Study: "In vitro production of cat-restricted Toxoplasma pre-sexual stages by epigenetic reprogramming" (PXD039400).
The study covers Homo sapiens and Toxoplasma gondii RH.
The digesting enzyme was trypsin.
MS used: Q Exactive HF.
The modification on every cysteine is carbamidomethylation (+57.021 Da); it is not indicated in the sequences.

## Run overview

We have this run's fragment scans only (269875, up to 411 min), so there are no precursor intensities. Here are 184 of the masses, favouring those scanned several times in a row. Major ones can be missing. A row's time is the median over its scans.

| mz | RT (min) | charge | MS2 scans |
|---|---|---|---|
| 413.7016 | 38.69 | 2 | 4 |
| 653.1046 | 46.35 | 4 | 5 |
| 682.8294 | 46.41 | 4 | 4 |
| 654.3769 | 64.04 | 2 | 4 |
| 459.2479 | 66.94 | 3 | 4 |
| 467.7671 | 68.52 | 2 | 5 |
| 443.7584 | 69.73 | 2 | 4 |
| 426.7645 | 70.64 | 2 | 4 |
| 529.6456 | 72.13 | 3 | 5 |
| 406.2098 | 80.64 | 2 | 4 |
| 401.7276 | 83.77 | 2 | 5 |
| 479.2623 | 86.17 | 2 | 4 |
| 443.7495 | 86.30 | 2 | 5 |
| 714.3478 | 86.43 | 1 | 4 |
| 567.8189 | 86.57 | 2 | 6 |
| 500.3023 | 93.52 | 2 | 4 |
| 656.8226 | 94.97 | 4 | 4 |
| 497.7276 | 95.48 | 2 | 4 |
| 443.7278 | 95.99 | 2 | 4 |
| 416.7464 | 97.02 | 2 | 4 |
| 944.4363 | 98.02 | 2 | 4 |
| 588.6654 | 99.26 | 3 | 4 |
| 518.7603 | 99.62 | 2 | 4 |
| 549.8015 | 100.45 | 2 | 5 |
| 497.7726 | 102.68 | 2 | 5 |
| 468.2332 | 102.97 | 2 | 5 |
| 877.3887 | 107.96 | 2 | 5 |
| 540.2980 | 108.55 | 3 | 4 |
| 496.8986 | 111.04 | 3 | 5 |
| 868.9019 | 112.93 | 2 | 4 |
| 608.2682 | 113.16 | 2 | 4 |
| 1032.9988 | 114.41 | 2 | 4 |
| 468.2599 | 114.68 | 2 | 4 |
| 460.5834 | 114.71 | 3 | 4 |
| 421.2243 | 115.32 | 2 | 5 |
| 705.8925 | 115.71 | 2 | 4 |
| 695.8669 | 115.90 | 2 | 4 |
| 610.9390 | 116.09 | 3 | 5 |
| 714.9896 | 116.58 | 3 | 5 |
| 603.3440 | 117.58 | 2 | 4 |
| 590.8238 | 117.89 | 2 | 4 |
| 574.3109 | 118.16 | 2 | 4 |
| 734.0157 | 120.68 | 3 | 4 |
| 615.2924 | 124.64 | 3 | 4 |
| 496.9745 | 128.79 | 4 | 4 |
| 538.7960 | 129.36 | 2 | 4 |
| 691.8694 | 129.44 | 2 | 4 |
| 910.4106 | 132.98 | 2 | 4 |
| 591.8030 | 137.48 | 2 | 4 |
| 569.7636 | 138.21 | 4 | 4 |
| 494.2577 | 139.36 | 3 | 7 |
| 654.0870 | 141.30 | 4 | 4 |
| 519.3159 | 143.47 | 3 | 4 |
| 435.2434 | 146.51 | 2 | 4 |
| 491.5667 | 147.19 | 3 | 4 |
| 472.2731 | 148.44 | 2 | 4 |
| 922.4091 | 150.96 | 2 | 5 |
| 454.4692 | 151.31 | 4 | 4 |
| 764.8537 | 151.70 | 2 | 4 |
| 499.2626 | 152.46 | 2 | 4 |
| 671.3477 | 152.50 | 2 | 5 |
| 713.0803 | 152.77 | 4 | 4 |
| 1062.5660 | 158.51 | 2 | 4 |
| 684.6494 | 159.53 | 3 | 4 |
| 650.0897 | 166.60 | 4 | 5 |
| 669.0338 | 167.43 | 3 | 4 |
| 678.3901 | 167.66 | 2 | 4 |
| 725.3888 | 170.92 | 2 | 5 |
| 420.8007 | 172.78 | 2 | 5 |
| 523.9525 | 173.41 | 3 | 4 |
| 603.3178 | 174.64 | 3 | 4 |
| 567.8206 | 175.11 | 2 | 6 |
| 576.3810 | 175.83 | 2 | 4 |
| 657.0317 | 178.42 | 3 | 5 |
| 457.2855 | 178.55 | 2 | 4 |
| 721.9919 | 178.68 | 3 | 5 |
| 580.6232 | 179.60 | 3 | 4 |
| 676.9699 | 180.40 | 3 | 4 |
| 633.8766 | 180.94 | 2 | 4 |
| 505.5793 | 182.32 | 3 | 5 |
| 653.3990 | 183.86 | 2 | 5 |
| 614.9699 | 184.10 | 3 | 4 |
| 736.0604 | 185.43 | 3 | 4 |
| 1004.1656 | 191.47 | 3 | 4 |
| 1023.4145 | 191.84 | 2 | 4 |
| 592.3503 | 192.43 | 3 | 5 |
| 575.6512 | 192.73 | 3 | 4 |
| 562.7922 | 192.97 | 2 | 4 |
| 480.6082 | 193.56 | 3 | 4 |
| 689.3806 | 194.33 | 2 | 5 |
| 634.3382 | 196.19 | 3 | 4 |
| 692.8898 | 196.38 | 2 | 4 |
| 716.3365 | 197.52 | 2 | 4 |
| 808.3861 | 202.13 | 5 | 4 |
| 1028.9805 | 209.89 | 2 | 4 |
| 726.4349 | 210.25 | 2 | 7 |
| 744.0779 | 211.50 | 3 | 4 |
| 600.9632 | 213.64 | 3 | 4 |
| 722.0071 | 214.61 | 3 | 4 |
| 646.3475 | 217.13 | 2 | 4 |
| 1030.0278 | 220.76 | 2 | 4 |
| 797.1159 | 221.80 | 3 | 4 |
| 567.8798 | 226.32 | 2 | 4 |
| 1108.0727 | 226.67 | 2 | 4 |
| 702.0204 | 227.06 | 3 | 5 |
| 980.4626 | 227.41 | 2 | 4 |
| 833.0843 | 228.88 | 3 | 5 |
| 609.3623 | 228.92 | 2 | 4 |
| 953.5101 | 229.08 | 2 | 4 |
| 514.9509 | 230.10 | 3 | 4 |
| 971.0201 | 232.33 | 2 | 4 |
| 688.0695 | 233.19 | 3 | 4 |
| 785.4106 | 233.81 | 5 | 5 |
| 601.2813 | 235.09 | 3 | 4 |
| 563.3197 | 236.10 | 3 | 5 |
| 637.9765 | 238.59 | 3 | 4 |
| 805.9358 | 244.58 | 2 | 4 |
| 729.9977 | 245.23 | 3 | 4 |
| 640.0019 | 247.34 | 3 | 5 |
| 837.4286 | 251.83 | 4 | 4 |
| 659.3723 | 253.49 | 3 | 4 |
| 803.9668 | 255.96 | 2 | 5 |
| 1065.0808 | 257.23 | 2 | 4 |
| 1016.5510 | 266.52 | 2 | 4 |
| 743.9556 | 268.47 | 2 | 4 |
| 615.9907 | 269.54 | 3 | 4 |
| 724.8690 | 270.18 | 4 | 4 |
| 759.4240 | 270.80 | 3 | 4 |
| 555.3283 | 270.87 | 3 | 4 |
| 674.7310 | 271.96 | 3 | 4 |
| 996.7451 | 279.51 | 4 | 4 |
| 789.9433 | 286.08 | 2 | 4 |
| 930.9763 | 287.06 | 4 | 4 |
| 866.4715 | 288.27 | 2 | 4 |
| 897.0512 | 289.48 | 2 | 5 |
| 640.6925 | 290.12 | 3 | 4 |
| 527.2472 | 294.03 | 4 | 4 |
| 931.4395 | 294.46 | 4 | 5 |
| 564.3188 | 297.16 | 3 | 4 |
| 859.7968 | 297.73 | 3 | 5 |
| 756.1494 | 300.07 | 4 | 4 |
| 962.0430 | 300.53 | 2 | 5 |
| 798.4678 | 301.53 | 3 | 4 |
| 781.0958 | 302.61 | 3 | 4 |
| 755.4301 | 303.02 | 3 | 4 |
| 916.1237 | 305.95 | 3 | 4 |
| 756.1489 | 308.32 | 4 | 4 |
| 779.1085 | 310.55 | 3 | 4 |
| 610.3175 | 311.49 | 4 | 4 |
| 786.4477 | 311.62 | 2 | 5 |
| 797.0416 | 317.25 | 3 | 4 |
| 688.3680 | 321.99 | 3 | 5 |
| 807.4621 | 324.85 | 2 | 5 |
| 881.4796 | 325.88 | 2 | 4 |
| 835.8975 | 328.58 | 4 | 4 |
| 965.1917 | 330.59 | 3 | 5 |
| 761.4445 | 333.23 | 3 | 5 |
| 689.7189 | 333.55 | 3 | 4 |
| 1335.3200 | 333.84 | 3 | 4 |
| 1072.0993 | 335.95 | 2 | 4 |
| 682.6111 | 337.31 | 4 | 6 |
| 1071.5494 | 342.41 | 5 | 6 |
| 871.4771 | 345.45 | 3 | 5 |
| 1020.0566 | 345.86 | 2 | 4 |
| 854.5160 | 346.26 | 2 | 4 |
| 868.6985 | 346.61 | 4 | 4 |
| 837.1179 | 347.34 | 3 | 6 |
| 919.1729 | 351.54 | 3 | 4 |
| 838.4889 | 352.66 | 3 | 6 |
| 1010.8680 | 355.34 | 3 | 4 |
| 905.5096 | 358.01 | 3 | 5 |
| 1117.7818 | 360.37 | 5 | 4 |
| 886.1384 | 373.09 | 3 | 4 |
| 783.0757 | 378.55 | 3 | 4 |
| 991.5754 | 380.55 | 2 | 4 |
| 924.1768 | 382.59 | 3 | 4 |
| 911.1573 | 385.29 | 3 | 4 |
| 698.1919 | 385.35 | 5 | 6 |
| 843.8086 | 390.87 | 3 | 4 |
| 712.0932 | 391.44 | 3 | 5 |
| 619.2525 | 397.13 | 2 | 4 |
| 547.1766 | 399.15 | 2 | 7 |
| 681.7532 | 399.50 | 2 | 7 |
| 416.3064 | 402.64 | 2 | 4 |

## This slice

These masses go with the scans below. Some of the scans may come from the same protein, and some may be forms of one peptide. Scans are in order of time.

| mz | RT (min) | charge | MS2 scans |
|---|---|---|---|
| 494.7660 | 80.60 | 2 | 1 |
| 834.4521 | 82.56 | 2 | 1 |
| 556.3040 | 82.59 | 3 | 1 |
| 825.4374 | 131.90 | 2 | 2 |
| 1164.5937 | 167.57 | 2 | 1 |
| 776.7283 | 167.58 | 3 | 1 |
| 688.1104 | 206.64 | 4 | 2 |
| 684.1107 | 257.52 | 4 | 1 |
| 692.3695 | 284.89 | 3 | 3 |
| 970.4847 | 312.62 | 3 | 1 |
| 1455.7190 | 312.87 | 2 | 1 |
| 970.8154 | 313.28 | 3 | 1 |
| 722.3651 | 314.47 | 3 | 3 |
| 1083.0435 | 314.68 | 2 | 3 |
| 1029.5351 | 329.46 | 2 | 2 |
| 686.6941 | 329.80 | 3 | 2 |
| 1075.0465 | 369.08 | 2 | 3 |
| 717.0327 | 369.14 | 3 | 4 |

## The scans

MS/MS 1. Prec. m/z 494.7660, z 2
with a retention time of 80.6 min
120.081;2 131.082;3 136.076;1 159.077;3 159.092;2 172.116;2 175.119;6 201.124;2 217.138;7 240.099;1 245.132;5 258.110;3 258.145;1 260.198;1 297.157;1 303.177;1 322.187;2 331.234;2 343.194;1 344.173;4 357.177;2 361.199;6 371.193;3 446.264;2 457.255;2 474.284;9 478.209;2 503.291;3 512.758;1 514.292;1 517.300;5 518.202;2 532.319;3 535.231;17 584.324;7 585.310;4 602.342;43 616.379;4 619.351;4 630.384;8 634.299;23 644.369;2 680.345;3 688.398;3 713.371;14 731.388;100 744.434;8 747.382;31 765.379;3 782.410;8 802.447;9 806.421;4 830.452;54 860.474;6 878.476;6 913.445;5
Peak identities: 131.082 (a2), 159.077 (b2), 159.092 (imm(W)), 175.119 (y1), 240.099 (int EQ-H2O), 258.110 (int EQ), 258.145 (b3), 344.173 (y2-NH3), 357.177 (int VEQ), 361.199 (y2), 371.193 (int EQL), 457.255 (y3-NH3), 474.284 (y3), 585.310 (y4-NH3), 602.342 (y4), 713.371 (y5-H2O), 731.388 (y5), 830.452 (y6)
Candidate peptides:
1. SAVEQLWR (confidence 99%)

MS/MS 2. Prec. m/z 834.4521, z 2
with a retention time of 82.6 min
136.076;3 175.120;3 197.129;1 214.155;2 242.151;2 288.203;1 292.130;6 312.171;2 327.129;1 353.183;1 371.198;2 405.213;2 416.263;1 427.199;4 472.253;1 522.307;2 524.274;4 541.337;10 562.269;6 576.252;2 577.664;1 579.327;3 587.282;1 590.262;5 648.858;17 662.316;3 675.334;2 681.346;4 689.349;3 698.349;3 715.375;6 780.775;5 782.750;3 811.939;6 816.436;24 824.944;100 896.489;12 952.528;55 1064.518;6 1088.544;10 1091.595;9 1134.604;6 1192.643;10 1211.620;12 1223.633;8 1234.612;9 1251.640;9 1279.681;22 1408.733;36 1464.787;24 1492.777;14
Peak identities: 136.076 (imm(Y)), 175.120 (y1), 214.155 (a2), 242.151 (b2), 288.203 (y2), 292.130 (int YQ), 353.183 (b3-H2O), 405.213 (int YQL), 416.263 (y3), 579.327 (y4), 648.858 (y10^2+), 681.346 (b11-H2O^2+), 698.349 (b6-NH3), 715.375 (b6), 824.944 (precursor-H2O^2+), 952.528 (y7), 1091.595 (y8-NH3), 1192.643 (y9-NH3), 1234.612 (b10-NH3), 1251.640 (b10), 1279.681 (y10-NH3), 1408.733 (y11-NH3), 1464.787 (a12), 1492.777 (b12)
Candidate peptides:
1. QLESTRPLYYQLR isolated at M+1 (confidence 99%)

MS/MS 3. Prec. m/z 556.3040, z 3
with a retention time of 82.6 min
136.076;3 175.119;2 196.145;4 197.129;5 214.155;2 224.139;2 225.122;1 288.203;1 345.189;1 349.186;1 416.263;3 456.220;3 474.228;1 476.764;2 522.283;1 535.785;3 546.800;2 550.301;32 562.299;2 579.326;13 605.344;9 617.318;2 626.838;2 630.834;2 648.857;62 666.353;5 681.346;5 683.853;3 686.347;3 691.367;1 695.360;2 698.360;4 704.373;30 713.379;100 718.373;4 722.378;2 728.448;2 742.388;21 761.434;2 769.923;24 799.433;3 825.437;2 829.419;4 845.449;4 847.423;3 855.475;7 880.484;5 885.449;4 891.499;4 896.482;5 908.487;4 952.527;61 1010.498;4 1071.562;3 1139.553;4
Peak identities: 136.076 (imm(Y)), 175.119 (y1), 214.155 (a2), 224.139 (b2-H2O), 225.122 (b2-NH3), 288.203 (y2), 345.189 (int STR), 349.186 (b6-H2O^2+), 416.263 (y3), 474.228 (int ESTR), 476.764 (y7^2+), 535.785 (b9-H2O^2+), 550.301 (precursor-H2O^3+), 562.299 (y4-NH3), 579.326 (y4), 605.344 (y9^2+), 617.318 (b10-H2O^2+), 648.857 (y10^2+), 681.346 (b11-H2O^2+), 704.373 (y11-H2O^2+), 713.379 (y11^2+), 742.388 (y5), 769.923 (y12^2+), 855.475 (y6), 908.487 (b8-NH3), 952.527 (y7)
Candidate peptides:
1. QLESTRPLYYQLR (confidence 99%)

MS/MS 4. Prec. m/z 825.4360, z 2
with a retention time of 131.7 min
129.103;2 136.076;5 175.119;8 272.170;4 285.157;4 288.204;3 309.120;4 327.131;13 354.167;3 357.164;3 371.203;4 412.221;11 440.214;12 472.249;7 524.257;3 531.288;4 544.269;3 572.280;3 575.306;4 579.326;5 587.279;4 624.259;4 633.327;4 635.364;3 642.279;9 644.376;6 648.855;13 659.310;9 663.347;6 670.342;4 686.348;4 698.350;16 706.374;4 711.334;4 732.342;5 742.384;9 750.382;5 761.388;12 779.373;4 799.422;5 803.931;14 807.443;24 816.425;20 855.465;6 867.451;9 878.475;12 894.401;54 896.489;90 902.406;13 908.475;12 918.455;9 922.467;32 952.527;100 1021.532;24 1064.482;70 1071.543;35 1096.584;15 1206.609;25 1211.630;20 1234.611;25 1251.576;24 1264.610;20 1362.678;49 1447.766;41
Relative to scan 3, this peptide measures about 17.03 Da lighter. The peaks in common include that scan's y1, y2, y4, y5, y6, y7 and y10^2+.
Peak identities: 136.076 (imm(Y)), 175.119 (y1), 288.204 (y2), 354.167 (b3), 579.326 (y4), 648.855 (y10^2+), 698.350 (b6), 742.384 (y5), 816.425 (precursor-H2O^2+), 855.465 (y6), 908.475 (b8), 952.527 (y7), 1071.543 (b9), 1234.611 (b10), 1362.678 (b11)
Candidate peptides:
1. [-17.0265]-QLESTRPLYYQLR (confidence 99%)

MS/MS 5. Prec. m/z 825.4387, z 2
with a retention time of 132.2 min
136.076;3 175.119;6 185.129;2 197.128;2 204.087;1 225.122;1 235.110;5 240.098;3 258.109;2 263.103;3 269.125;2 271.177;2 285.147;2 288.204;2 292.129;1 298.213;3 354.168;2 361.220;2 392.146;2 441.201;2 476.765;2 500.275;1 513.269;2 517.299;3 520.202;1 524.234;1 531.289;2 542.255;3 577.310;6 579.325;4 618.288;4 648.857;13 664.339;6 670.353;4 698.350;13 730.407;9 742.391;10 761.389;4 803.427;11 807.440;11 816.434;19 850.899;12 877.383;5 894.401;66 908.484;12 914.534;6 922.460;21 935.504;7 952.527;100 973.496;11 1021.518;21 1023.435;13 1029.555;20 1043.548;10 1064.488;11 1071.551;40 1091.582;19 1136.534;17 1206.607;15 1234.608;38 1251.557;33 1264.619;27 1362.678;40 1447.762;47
Same precursor as scan 4. Shared peaks include that scan's b10, b11, y1, y2, y4, y5, y7 and y10^2+.
Peak identities: 136.076 (imm(Y)), 175.119 (y1), 197.128 (a2), 225.122 (b2), 271.177 (y2-NH3), 288.204 (y2), 292.129 (int YQ), 354.168 (b3), 441.201 (b4), 476.765 (y7^2+), 524.234 (b5-H2O), 542.255 (b5), 579.325 (y4), 648.857 (y10^2+), 670.353 (a6), 698.350 (b6), 742.391 (y5), 816.434 (precursor-H2O^2+), 908.484 (b8), 935.504 (y7-NH3), 952.527 (y7), 1043.548 (a9), 1071.551 (b9), 1234.608 (b10), 1362.678 (b11)
Candidate peptides:
1. [-17.0265]-QLESTRPLYYQLR (confidence 99%)

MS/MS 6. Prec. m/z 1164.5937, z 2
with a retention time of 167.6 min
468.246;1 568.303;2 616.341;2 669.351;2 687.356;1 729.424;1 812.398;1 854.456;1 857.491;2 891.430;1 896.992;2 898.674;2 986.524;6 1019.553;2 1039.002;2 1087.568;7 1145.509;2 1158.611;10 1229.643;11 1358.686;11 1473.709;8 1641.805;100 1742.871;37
Peak identities: 568.303 (b6-H2O), 616.341 (y5), 669.351 (b7-H2O), 687.356 (b7), 729.424 (y6), 812.398 (y15-H2O^2+), 857.491 (y7), 986.524 (y8), 1087.568 (y9), 1158.611 (y10), 1229.643 (y11), 1358.686 (y12), 1473.709 (y13), 1641.805 (y15), 1742.871 (y16)
Candidate peptides:
1. TTLNGVTPADEAATEQLAEQLR (confidence 99%)

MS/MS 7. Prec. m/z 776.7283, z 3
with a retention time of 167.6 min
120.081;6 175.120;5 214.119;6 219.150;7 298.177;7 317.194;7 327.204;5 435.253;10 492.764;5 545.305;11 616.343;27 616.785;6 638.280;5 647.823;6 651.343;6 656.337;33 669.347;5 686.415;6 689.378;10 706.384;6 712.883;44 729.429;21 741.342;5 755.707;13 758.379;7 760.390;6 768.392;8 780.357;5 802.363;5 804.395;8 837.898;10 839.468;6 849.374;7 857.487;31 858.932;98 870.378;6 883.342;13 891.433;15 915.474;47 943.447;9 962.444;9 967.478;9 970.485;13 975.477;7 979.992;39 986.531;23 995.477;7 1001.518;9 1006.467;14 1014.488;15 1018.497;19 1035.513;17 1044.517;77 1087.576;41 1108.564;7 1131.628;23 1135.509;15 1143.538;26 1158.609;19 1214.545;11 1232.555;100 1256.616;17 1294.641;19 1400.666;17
Same neutral mass as scan 6, at another charge and at about the same time. Shared peaks include that scan's y5, y6, y7, y8, y9 and y10.
Peak identities: 175.120 (y1), 298.177 (b3-H2O), 545.305 (y4), 616.343 (y5), 729.429 (y6), 839.468 (y7-H2O), 857.487 (y7), 970.485 (b10), 986.531 (y8), 1087.576 (y9), 1158.609 (y10)
Candidate peptides:
1. TTLNGVTPADEAATEQLAEQLR (confidence 90%)

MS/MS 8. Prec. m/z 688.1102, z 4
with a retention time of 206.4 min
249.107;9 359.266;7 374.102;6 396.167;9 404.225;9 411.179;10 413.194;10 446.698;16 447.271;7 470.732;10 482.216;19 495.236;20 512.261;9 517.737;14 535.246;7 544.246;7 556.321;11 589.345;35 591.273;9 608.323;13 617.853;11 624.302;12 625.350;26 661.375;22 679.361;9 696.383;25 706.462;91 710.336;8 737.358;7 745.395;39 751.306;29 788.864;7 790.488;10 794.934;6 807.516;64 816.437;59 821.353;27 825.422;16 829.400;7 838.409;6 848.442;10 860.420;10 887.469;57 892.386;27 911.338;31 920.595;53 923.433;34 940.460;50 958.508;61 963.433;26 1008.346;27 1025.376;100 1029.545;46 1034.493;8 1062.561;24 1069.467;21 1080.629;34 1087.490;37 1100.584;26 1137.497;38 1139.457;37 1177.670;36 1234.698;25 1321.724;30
Peak identities: 359.266 (y3), 396.167 (b3-NH3), 413.194 (b3), 447.271 (int PHIV), 470.732 (b8^2+), 495.236 (b4-NH3), 512.261 (b4), 535.246 (b9-H2O^2+), 544.246 (b9^2+), 589.345 (y10^2+), 608.323 (b5-NH3), 617.853 (y11^2+), 625.350 (b5), 661.375 (y12^2+), 679.361 (b6-NH3), 696.383 (b6), 706.462 (y6), 790.488 (y7-NH3), 807.516 (y7), 825.422 (b7), 920.595 (y8), 923.433 (b8-NH3), 940.460 (b8), 963.433 (b17-NH3^2+), 1069.467 (b9-H2O), 1080.629 (y9), 1087.490 (b9), 1177.670 (y10), 1234.698 (y11), 1321.724 (y12)
Candidate peptides:
1. QHFVLAEDM[+15.9949]LEVSGPCLTPHIVLK (confidence 99%)
Probable second peptide in the scan: VTLGLPVGALINCCDNSGAK (3+), giving 591.273 (y6), 751.306 (y7), 911.338 (y8), 1025.376 (y9)

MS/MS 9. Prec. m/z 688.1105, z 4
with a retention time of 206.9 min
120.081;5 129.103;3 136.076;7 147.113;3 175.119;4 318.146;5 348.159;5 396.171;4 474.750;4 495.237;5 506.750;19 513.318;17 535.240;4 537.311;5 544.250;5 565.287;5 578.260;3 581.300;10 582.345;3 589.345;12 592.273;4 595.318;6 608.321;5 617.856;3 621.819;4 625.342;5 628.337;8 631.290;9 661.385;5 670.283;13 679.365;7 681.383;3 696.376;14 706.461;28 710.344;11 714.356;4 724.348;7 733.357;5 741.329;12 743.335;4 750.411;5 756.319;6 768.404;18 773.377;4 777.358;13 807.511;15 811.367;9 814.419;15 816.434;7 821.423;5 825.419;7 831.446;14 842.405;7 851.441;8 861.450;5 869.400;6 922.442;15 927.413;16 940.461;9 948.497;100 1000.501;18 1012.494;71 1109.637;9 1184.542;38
Same precursor as scan 8. The peaks in common include that scan's b6, b7, b8, b9^2+, y6, y7, y10^2+ and y11^2+.
Peak identities: 120.081 (imm(F)), 129.103 (y1-H2O), 147.113 (y1), 396.171 (b3-NH3), 495.237 (b4-NH3), 535.240 (b9-H2O^2+), 544.250 (b9^2+), 589.345 (y10^2+), 592.273 (b10-NH3^2+), 608.321 (b5-NH3), 617.856 (y11^2+), 625.342 (b5), 679.365 (b6-NH3), 696.376 (b6), 706.461 (y6), 807.511 (y7), 825.419 (b7), 922.442 (b8-H2O), 940.461 (b8)
Candidate peptides:
1. QHFVLAEDM[+15.9949]LEVSGPCLTPHIVLK (confidence 90%)

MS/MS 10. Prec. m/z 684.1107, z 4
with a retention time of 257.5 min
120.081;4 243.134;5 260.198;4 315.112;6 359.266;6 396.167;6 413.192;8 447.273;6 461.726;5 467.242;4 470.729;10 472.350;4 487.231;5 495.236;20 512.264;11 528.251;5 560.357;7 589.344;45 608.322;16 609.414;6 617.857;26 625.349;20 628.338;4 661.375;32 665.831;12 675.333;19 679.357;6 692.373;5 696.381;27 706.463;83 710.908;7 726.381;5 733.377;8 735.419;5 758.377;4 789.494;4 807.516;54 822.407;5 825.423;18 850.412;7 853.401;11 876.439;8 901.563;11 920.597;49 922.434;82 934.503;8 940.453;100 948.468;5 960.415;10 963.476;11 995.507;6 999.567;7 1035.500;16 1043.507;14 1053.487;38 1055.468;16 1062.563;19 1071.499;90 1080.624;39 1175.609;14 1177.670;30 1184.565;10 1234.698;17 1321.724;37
Compared with scan 8, the neutral mass is about 16.00 Da lighter. The peaks in common include scan 8's y8, y9, y10, y10^2+, y11, y11^2+, y12 and y12^2+. Moved by the same mass: that scan's b9 to 1071.499.
Peak identities: 120.081 (imm(F)), 243.134 (int LE), 260.198 (y2), 315.112 (int GPC), 359.266 (y3), 396.167 (b3-NH3), 413.192 (b3), 447.273 (int PHIV), 461.726 (b8-H2O^2+), 470.729 (b8^2+), 472.350 (y4), 495.236 (b4-NH3), 512.264 (b4), 560.357 (int PHIVL), 589.344 (y10^2+), 608.322 (b5-NH3), 609.414 (y5), 617.857 (y11^2+), 625.349 (b5), 661.375 (y12^2+), 679.357 (b6-NH3), 696.381 (b6), 706.463 (y6), 710.908 (y13^2+), 789.494 (y7-H2O), 807.516 (y7), 825.423 (b7), 920.597 (y8), 922.434 (b8-H2O), 940.453 (b8), 1043.507 (a9), 1053.487 (b9-H2O), 1071.499 (b9), 1080.624 (y9), 1177.670 (y10), 1184.565 (b10), 1234.698 (y11), 1321.724 (y12)
Candidate peptides:
1. QHFVLAEDMLEVSGPCLTPHIVLK (confidence 99%)

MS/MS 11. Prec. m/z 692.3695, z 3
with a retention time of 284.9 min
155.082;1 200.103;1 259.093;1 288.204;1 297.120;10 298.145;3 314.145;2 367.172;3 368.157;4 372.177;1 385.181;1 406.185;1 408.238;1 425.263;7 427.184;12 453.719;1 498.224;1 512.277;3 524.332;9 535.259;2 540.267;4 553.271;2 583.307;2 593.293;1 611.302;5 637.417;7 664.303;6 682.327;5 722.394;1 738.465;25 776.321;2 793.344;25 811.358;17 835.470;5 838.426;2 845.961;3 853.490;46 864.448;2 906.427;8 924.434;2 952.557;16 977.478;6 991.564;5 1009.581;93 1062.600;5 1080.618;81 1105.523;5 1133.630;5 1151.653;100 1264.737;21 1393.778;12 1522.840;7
Peak identities: 200.103 (b2), 259.093 (int EE), 288.204 (y2), 297.120 (b3-NH3), 314.145 (b3), 367.172 (b4-H2O), 368.157 (b4-NH3), 372.177 (int EEI), 385.181 (b4), 408.238 (y3-NH3), 425.263 (y3), 427.184 (int PAEE), 524.332 (y4), 535.259 (b6-H2O), 540.267 (int PAEEI), 553.271 (b6), 611.302 (int PAEEIA), 637.417 (y5), 664.303 (b7-H2O), 738.465 (y6), 793.344 (b8-H2O), 811.358 (b8), 835.470 (y7-H2O), 845.961 (y16^2+), 853.490 (y7), 906.427 (b9-H2O), 924.434 (b9), 952.557 (y8), 977.478 (b10-H2O), 991.564 (y9-H2O), 1009.581 (y9), 1062.600 (y10-H2O), 1080.618 (y10), 1105.523 (b12-H2O), 1133.630 (y11-H2O), 1151.653 (y11), 1264.737 (y12), 1393.778 (y13), 1522.840 (y14)
Candidate peptides:
1. QANAPAEEIAAGVDTLVHLR (confidence 99%)

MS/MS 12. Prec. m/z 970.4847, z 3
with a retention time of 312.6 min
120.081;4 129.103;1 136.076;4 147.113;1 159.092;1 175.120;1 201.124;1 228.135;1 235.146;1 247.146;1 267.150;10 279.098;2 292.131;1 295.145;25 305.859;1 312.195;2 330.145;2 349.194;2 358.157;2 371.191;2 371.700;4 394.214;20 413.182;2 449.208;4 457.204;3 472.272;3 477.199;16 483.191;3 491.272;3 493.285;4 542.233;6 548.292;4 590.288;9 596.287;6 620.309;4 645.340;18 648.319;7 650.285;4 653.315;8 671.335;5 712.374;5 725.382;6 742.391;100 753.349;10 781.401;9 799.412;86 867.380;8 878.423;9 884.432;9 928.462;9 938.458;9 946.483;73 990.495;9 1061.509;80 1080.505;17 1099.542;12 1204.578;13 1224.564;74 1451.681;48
Peak identities: 120.081 (imm(F)), 129.103 (y1-H2O), 136.076 (imm(Y)), 147.113 (y1), 228.135 (int GGL), 247.146 (int FV), 267.150 (a2), 279.098 (int YD), 295.145 (b2), 371.700 (y7^2+), 394.214 (b3), 477.199 (int PSYE), 483.191 (int YDFG), 491.272 (y4), 493.285 (b4), 548.292 (y5), 596.287 (int PPGCAL), 645.340 (y6), 742.391 (y7), 753.349 (int PSYEIY), 799.412 (y8), 946.483 (y9), 1061.509 (y10), 1224.564 (y11)
Candidate peptides:
1. FFVVPSYEIYGGVGGLYDFGPPGCALK (confidence 99%)

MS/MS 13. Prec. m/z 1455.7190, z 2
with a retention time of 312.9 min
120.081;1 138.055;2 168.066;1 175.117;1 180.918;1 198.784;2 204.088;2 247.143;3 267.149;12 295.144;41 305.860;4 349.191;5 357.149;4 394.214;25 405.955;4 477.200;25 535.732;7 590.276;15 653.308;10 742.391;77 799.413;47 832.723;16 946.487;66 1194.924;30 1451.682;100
Peak identities: 120.081 (imm(F)), 247.143 (int FV), 267.149 (a2), 295.144 (b2), 394.214 (b3), 477.200 (int PSYE), 742.391 (y7), 799.413 (y8), 946.487 (y9)
Candidate peptides:
1. FFVVPSYEIYGGVGGLYDFGPPGCALK isolated at M+1 (confidence 60%)

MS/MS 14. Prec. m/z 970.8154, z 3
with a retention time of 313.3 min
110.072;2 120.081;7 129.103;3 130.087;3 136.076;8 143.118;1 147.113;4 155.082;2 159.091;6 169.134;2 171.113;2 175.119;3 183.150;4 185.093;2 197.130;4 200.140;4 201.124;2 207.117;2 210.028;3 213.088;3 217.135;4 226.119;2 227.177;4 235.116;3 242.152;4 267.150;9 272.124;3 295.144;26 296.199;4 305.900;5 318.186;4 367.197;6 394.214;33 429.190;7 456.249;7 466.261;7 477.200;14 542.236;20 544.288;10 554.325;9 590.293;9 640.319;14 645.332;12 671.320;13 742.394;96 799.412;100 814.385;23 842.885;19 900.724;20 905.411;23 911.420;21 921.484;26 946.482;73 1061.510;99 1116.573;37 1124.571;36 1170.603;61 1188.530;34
Peak identities: 120.081 (imm(F)), 129.103 (y1-H2O), 130.087 (y1-NH3), 136.076 (imm(Y)), 143.118 (int GL-CO), 147.113 (y1), 155.082 (int GP), 169.134 (int VP-CO), 171.113 (int GL), 185.093 (int PS), 197.130 (int VP), 267.150 (a2), 295.144 (b2), 296.199 (int VVP), 394.214 (b3), 477.200 (int PSYE), 742.394 (y7), 799.412 (y8), 946.482 (y9), 1061.510 (y10)
Candidate peptides:
1. FFVVPSYEIYGGVGGLYDFGPPGCALK isolated at M+1 (confidence 90%)

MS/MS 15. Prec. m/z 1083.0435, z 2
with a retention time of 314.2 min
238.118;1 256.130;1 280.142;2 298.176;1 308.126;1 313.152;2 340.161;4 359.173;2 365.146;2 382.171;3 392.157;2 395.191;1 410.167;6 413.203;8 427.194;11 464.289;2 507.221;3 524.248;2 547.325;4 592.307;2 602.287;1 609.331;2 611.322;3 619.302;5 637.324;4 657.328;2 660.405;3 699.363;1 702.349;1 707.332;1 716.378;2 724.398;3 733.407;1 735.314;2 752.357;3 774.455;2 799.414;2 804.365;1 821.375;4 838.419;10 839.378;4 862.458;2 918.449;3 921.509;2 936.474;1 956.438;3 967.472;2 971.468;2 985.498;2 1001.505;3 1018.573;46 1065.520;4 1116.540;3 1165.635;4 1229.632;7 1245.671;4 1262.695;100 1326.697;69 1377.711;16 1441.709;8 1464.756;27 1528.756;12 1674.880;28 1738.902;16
Peak identities: 238.118 (b3-H2O), 256.130 (b3), 298.176 (int PLS), 313.152 (b4), 340.161 (int PAGN), 359.173 (int PFN), 410.167 (b5-NH3), 413.203 (int PLSD), 427.194 (b5), 464.289 (y4), 507.221 (b6-NH3), 524.248 (b6), 547.325 (y5-CH4SO), 611.322 (y5), 637.324 (b7), 657.328 (int PLSDPF), 660.405 (y6-CH4SO), 707.332 (b8-NH3), 716.378 (int PFPFNL), 724.398 (y6), 774.455 (y7-CH4SO), 821.375 (b9-H2O), 1018.573 (y9-CH4SO), 1165.635 (y10-CH4SO), 1229.632 (y10), 1262.695 (y11-CH4SO), 1326.697 (y11), 1441.709 (y12), 1464.756 (y13-CH4SO), 1528.756 (y13), 1738.902 (y15)
Candidate peptides:
1. SPAGNPLSDPFPFNLM[+15.9949]FGLK (confidence 99%)

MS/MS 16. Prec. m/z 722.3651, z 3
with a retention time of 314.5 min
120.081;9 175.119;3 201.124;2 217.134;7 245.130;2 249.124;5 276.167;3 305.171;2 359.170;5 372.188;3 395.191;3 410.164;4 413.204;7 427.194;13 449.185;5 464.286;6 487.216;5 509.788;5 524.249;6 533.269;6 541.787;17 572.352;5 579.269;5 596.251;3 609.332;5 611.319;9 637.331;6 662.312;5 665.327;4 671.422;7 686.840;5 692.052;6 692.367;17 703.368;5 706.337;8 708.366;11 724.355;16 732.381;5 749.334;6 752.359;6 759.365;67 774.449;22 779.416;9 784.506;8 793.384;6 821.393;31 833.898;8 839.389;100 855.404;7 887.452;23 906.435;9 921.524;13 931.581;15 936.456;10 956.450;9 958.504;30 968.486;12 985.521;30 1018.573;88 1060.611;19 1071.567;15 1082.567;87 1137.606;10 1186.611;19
The same neutral mass as scan 15, in a different charge state and at about the same time. Shared peaks include scan 15's b5, b6, b7, y4 and y5.
Peak identities: 120.081 (imm(F)), 201.124 (int LS), 217.134 (int PF-CO), 245.130 (int PF), 359.170 (int PFN), 410.164 (b5-NH3), 413.204 (int PLSD), 427.194 (b5), 464.286 (y4), 509.788 (y9-CH4SO^2+), 524.249 (b6), 533.269 (y9-NH3^2+), 541.787 (y9^2+), 609.332 (a7), 611.319 (y5), 637.331 (b7), 724.355 (b8), 774.449 (y7-CH4SO), 839.389 (b9), 921.524 (y8-CH4SO), 968.486 (y8-NH3), 985.521 (y8), 1018.573 (y9-CH4SO), 1082.567 (y9)
Candidate peptides:
1. SPAGNPLSDPFPFNLM[+15.9949]FGLK (confidence 98%)

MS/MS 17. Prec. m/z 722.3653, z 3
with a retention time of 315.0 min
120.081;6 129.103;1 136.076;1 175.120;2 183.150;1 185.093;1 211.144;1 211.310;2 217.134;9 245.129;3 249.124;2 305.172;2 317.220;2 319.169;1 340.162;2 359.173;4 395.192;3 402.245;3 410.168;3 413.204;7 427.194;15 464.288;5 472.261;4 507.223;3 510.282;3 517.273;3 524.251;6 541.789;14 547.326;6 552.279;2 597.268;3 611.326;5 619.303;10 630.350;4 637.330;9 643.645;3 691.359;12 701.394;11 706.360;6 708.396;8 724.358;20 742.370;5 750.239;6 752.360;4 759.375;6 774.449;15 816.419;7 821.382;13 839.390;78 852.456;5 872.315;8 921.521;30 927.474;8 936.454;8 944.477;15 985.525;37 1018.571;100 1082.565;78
Same precursor as scan 16. The peaks in common include scan 16's b7, b8, b9, y4, y5, y8, y9 and y9^2+.
Peak identities: 120.081 (imm(F)), 129.103 (y1-H2O), 183.150 (int PL-CO), 185.093 (b2), 211.144 (int PL), 217.134 (int PF-CO), 245.129 (int PF), 317.220 (y3), 340.162 (int PAGN), 359.173 (int PFN), 410.168 (b5-NH3), 413.204 (int PLSD), 427.194 (b5), 464.288 (y4), 507.223 (b6-NH3), 524.251 (b6), 541.789 (y9^2+), 547.326 (y5-CH4SO), 611.326 (y5), 637.330 (b7), 706.360 (b8-H2O), 724.358 (b8), 774.449 (y7-CH4SO), 821.382 (b9-H2O), 839.390 (b9), 921.521 (y8-CH4SO), 936.454 (b10), 985.525 (y8), 1018.571 (y9-CH4SO), 1082.565 (y9)
Candidate peptides:
1. SPAGNPLSDPFPFNLM[+15.9949]FGLK (confidence 90%)
2. PSAGNPLSDPFPFNLM[+15.9949]FGLK (confidence 5%)

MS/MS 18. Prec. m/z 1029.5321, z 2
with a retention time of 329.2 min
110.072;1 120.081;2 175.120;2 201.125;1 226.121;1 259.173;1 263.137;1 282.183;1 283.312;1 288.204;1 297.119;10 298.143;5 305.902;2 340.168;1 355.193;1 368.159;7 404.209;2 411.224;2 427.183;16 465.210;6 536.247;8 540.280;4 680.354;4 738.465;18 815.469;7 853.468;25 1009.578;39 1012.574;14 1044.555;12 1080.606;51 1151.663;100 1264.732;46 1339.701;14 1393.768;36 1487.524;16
Against scan 11, this peptide measures about 17.04 Da lighter. Recurring here: that scan's y2, y6, y9, y10, y11, y12 and y13. Moved by the same mass: that scan's b6 to 536.247.
Peak identities: 110.072 (imm(H)), 175.120 (y1), 288.204 (y2), 297.119 (b3), 368.159 (b4), 427.183 (int PAEE), 465.210 (b5), 536.247 (b6), 738.465 (y6), 1009.578 (y9), 1080.606 (y10), 1151.663 (y11), 1264.732 (y12), 1393.768 (y13)
Candidate peptides:
1. [-17.0265]-QANAPAEEIAAGVDTLVHLR (confidence 90%)

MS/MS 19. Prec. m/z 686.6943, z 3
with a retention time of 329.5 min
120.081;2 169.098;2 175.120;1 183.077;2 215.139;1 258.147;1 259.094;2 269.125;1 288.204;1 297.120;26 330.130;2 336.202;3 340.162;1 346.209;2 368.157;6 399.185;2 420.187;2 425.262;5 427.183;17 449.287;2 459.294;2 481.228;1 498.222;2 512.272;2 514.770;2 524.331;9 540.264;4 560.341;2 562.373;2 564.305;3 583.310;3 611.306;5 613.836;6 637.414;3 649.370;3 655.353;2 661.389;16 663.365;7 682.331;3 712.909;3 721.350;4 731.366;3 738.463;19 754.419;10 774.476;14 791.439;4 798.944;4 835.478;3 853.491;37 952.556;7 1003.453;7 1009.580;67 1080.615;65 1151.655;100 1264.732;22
Same neutral mass as scan 18, in a different charge state and at about the same time. Shared peaks include that scan's b4, y1, y2, y6, y9, y10, y11 and y12.
Peak identities: 169.098 (int AP), 175.120 (y1), 183.077 (b2), 215.139 (int TL), 259.094 (int EE), 269.125 (a3), 288.204 (y2), 297.120 (b3), 330.130 (int AEE), 340.162 (a4), 368.157 (b4), 425.262 (y3), 427.183 (int PAEE), 524.331 (y4), 540.264 (int PAEEI), 611.306 (int PAEEIA), 637.414 (y5), 738.463 (y6), 835.478 (y7-H2O), 853.491 (y7), 952.556 (y8), 1009.580 (y9), 1080.615 (y10), 1151.655 (y11), 1264.732 (y12)
Candidate peptides:
1. [-17.0265]-QANAPAEEIAAGVDTLVHLR (confidence 99%)
Probable second peptide in the scan: VVHLLNDQHLGVVTAATSLITTLAQK (4+), giving 336.202 (b3), 346.209 (y3), 449.287 (b4), 459.294 (y4), 560.341 (y5), 562.373 (b5), 661.389 (y6), 774.476 (y7), 791.439 (b7)

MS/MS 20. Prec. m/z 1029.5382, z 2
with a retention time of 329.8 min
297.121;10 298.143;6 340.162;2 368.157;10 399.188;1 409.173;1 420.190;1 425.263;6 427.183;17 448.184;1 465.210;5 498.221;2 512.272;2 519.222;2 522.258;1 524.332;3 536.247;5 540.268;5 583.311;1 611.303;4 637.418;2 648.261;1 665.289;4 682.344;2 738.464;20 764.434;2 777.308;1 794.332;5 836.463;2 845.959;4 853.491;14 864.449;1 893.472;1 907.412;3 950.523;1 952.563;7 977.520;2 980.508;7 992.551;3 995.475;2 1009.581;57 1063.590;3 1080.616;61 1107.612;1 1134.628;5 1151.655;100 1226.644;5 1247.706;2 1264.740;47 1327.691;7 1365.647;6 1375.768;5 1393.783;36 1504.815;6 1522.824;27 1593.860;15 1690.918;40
The same neutral mass as scan 19, in a different charge state and at about the same time. Shared peaks include scan 19's y5, y6, y7, y8, y9, y10, y11 and y12.
Peak identities: 297.121 (b3), 298.143 (int PAE), 340.162 (a4), 368.157 (b4), 425.263 (y3), 427.183 (int PAEE), 448.184 (b5-NH3), 465.210 (b5), 519.222 (b6-NH3), 524.332 (y4), 536.247 (b6), 540.268 (int PAEEI), 611.303 (int PAEEIA), 637.418 (y5), 648.261 (b7-NH3), 665.289 (b7), 738.464 (y6), 777.308 (b8-NH3), 794.332 (b8), 836.463 (y7-NH3), 845.959 (y16^2+), 853.491 (y7), 907.412 (b9), 952.563 (y8), 992.551 (y9-NH3), 1009.581 (y9), 1063.590 (y10-NH3), 1080.616 (y10), 1134.628 (y11-NH3), 1151.655 (y11), 1247.706 (y12-NH3), 1264.740 (y12), 1375.768 (y13-H2O), 1393.783 (y13), 1504.815 (y14-H2O), 1522.824 (y14), 1593.860 (y15), 1690.918 (y16)
Candidate peptides:
1. [-17.0265]-QANAPAEEIAAGVDTLVHLR (confidence 99%)
Probable second peptide in the scan: ALDAPVFHVNADDPEAVTFVSELALEYR (3+), giving 764.434 (y6), 893.472 (y7), 980.508 (y8), 1226.644 (y10), 1327.691 (y11), 1365.647 (b13)

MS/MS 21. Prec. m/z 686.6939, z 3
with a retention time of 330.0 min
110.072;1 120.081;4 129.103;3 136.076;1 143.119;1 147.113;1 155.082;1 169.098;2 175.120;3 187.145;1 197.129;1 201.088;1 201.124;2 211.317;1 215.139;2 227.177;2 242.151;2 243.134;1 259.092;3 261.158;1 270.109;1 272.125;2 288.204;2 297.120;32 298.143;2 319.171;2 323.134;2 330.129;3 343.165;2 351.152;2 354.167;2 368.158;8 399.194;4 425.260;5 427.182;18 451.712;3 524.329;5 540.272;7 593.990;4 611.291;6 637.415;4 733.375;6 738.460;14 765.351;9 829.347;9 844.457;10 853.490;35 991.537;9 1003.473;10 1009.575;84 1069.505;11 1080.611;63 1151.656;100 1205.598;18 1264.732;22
Same precursor as scan 19. Recurring here: scan 19's y4, y5, y6, y7, y9, y10, y11 and y12.
Peak identities: 110.072 (imm(H)), 155.082 (a2), 169.098 (int AP), 175.120 (y1), 187.145 (int TL-CO), 197.129 (int TL-H2O), 201.088 (int AE), 215.139 (int TL), 243.134 (int EI), 259.092 (int EE), 272.125 (int GVD), 288.204 (y2), 297.120 (b3), 298.143 (int PAE), 330.129 (int AEE), 368.158 (b4), 425.260 (y3), 427.182 (int PAEE), 524.329 (y4), 637.415 (y5), 738.460 (y6), 853.490 (y7), 1009.575 (y9), 1080.611 (y10), 1151.656 (y11), 1205.598 (b13), 1264.732 (y12)
Candidate peptides:
1. [-17.0265]-QANAPAEEIAAGVDTLVHLR (confidence 99%)

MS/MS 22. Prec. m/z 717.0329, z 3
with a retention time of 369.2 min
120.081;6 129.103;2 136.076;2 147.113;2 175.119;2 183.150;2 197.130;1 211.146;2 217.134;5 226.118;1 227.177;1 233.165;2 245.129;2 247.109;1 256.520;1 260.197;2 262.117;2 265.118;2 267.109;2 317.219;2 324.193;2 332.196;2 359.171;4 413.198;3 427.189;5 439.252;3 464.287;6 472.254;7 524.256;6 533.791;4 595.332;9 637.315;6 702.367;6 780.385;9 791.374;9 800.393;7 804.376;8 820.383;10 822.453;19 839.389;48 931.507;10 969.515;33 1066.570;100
Relative to scan 15, this peptide measures about 16.00 Da lighter. Recurring here: that scan's b5 and y4. Shifted by that mass: that scan's y5 to 595.332.
Peak identities: 120.081 (imm(F)), 129.103 (y1-H2O), 147.113 (y1), 183.150 (int PL-CO), 211.146 (int PL), 217.134 (int PF-CO), 226.118 (int PAG), 245.129 (int PF), 260.197 (y2), 262.117 (int FN), 317.219 (y3), 359.171 (int PFN), 427.189 (b5), 464.287 (y4), 472.254 (int PFNL), 533.791 (y9^2+), 595.332 (y5), 822.453 (y7), 839.389 (b9), 969.515 (y8), 1066.570 (y9)
Candidate peptides:
1. SPAGNPLSDPFPFNLMFGLK (confidence 99%)

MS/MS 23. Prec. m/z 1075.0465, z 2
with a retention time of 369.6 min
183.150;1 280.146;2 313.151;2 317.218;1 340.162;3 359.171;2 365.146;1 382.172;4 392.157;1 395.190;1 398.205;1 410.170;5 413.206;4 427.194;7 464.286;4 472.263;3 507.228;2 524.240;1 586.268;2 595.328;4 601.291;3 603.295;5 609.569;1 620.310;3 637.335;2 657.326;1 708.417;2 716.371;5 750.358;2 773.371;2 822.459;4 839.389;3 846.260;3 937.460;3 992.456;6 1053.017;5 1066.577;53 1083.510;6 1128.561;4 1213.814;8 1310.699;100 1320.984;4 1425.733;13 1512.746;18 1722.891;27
Same neutral mass as scan 22, in a different charge state and at about the same time. The peaks in common include scan 22's b5, b9, y3, y4, y5, y7 and y9.
Peak identities: 313.151 (b4), 317.218 (y3), 340.162 (int PAGN), 359.171 (int PFN), 410.170 (b5-NH3), 413.206 (int PLSD), 427.194 (b5), 464.286 (y4), 524.240 (b6), 595.328 (y5), 603.295 (int PFPFN), 620.310 (b7-NH3), 637.335 (b7), 657.326 (int PLSDPF), 708.417 (y6), 822.459 (y7), 839.389 (b9), 1066.577 (y9), 1083.510 (b11), 1310.699 (y11), 1425.733 (y12), 1512.746 (y13), 1722.891 (y15)
Candidate peptides:
1. SPAGNPLSDPFPFNLMFGLK (confidence 99%)

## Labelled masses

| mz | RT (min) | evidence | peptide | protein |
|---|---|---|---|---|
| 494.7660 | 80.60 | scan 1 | SAVEQLWR | glycine--tRNA ligase (B9QBW5) |
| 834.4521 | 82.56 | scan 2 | QLESTRPLYYQLR isolated at M+1 | glycine--tRNA ligase (B9QBW5) |
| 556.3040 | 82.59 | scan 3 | QLESTRPLYYQLR | glycine--tRNA ligase (B9QBW5) |
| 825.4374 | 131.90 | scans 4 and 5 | [-17.0265]-QLESTRPLYYQLR | glycine--tRNA ligase (B9QBW5) |
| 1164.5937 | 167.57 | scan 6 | TTLNGVTPADEAATEQLAEQLR | glycine--tRNA ligase (B9QBW5) |
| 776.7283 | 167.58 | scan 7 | TTLNGVTPADEAATEQLAEQLR | glycine--tRNA ligase (B9QBW5) |
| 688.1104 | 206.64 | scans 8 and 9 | QHFVLAEDM[+15.9949]LEVSGPCLTPHIVLK | glycine--tRNA ligase (B9QBW5) |
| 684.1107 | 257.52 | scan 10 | QHFVLAEDMLEVSGPCLTPHIVLK | glycine--tRNA ligase (B9QBW5) |
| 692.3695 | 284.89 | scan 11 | QANAPAEEIAAGVDTLVHLR | glycine--tRNA ligase (B9QBW5) |
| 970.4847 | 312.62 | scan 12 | FFVVPSYEIYGGVGGLYDFGPPGCALK | glycine--tRNA ligase (B9QBW5) |
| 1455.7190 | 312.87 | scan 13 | FFVVPSYEIYGGVGGLYDFGPPGCALK isolated at M+1 (uncertain) | glycine--tRNA ligase (B9QBW5), if the peptide is right |
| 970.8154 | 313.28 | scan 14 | FFVVPSYEIYGGVGGLYDFGPPGCALK isolated at M+1 | glycine--tRNA ligase (B9QBW5) |
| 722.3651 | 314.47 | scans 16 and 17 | SPAGNPLSDPFPFNLM[+15.9949]FGLK | glycine--tRNA ligase (B9QBW5) |
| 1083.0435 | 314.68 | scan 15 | SPAGNPLSDPFPFNLM[+15.9949]FGLK | glycine--tRNA ligase (B9QBW5) |
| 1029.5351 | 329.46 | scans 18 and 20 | [-17.0265]-QANAPAEEIAAGVDTLVHLR | glycine--tRNA ligase (B9QBW5) |
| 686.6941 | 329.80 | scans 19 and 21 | [-17.0265]-QANAPAEEIAAGVDTLVHLR | glycine--tRNA ligase (B9QBW5) |
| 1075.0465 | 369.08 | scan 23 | SPAGNPLSDPFPFNLMFGLK | glycine--tRNA ligase (B9QBW5) |
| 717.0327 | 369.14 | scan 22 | SPAGNPLSDPFPFNLMFGLK | glycine--tRNA ligase (B9QBW5) |

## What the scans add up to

- Scans 1, 2, 3, 4, 5, 6, 7, 8, 9, 10, 11, 12, 14, 15, 16, 17, 18, 19, 20, 21, 22 and 23: 7 peptides of glycine--tRNA ligase (BN1205_077460, B9QBW5, Toxoplasma gondii). These scans cover residues 57-78, 96-115, 124-136, 147-205 and 281-300 of its 771 residues. Scan 13 may belong here too.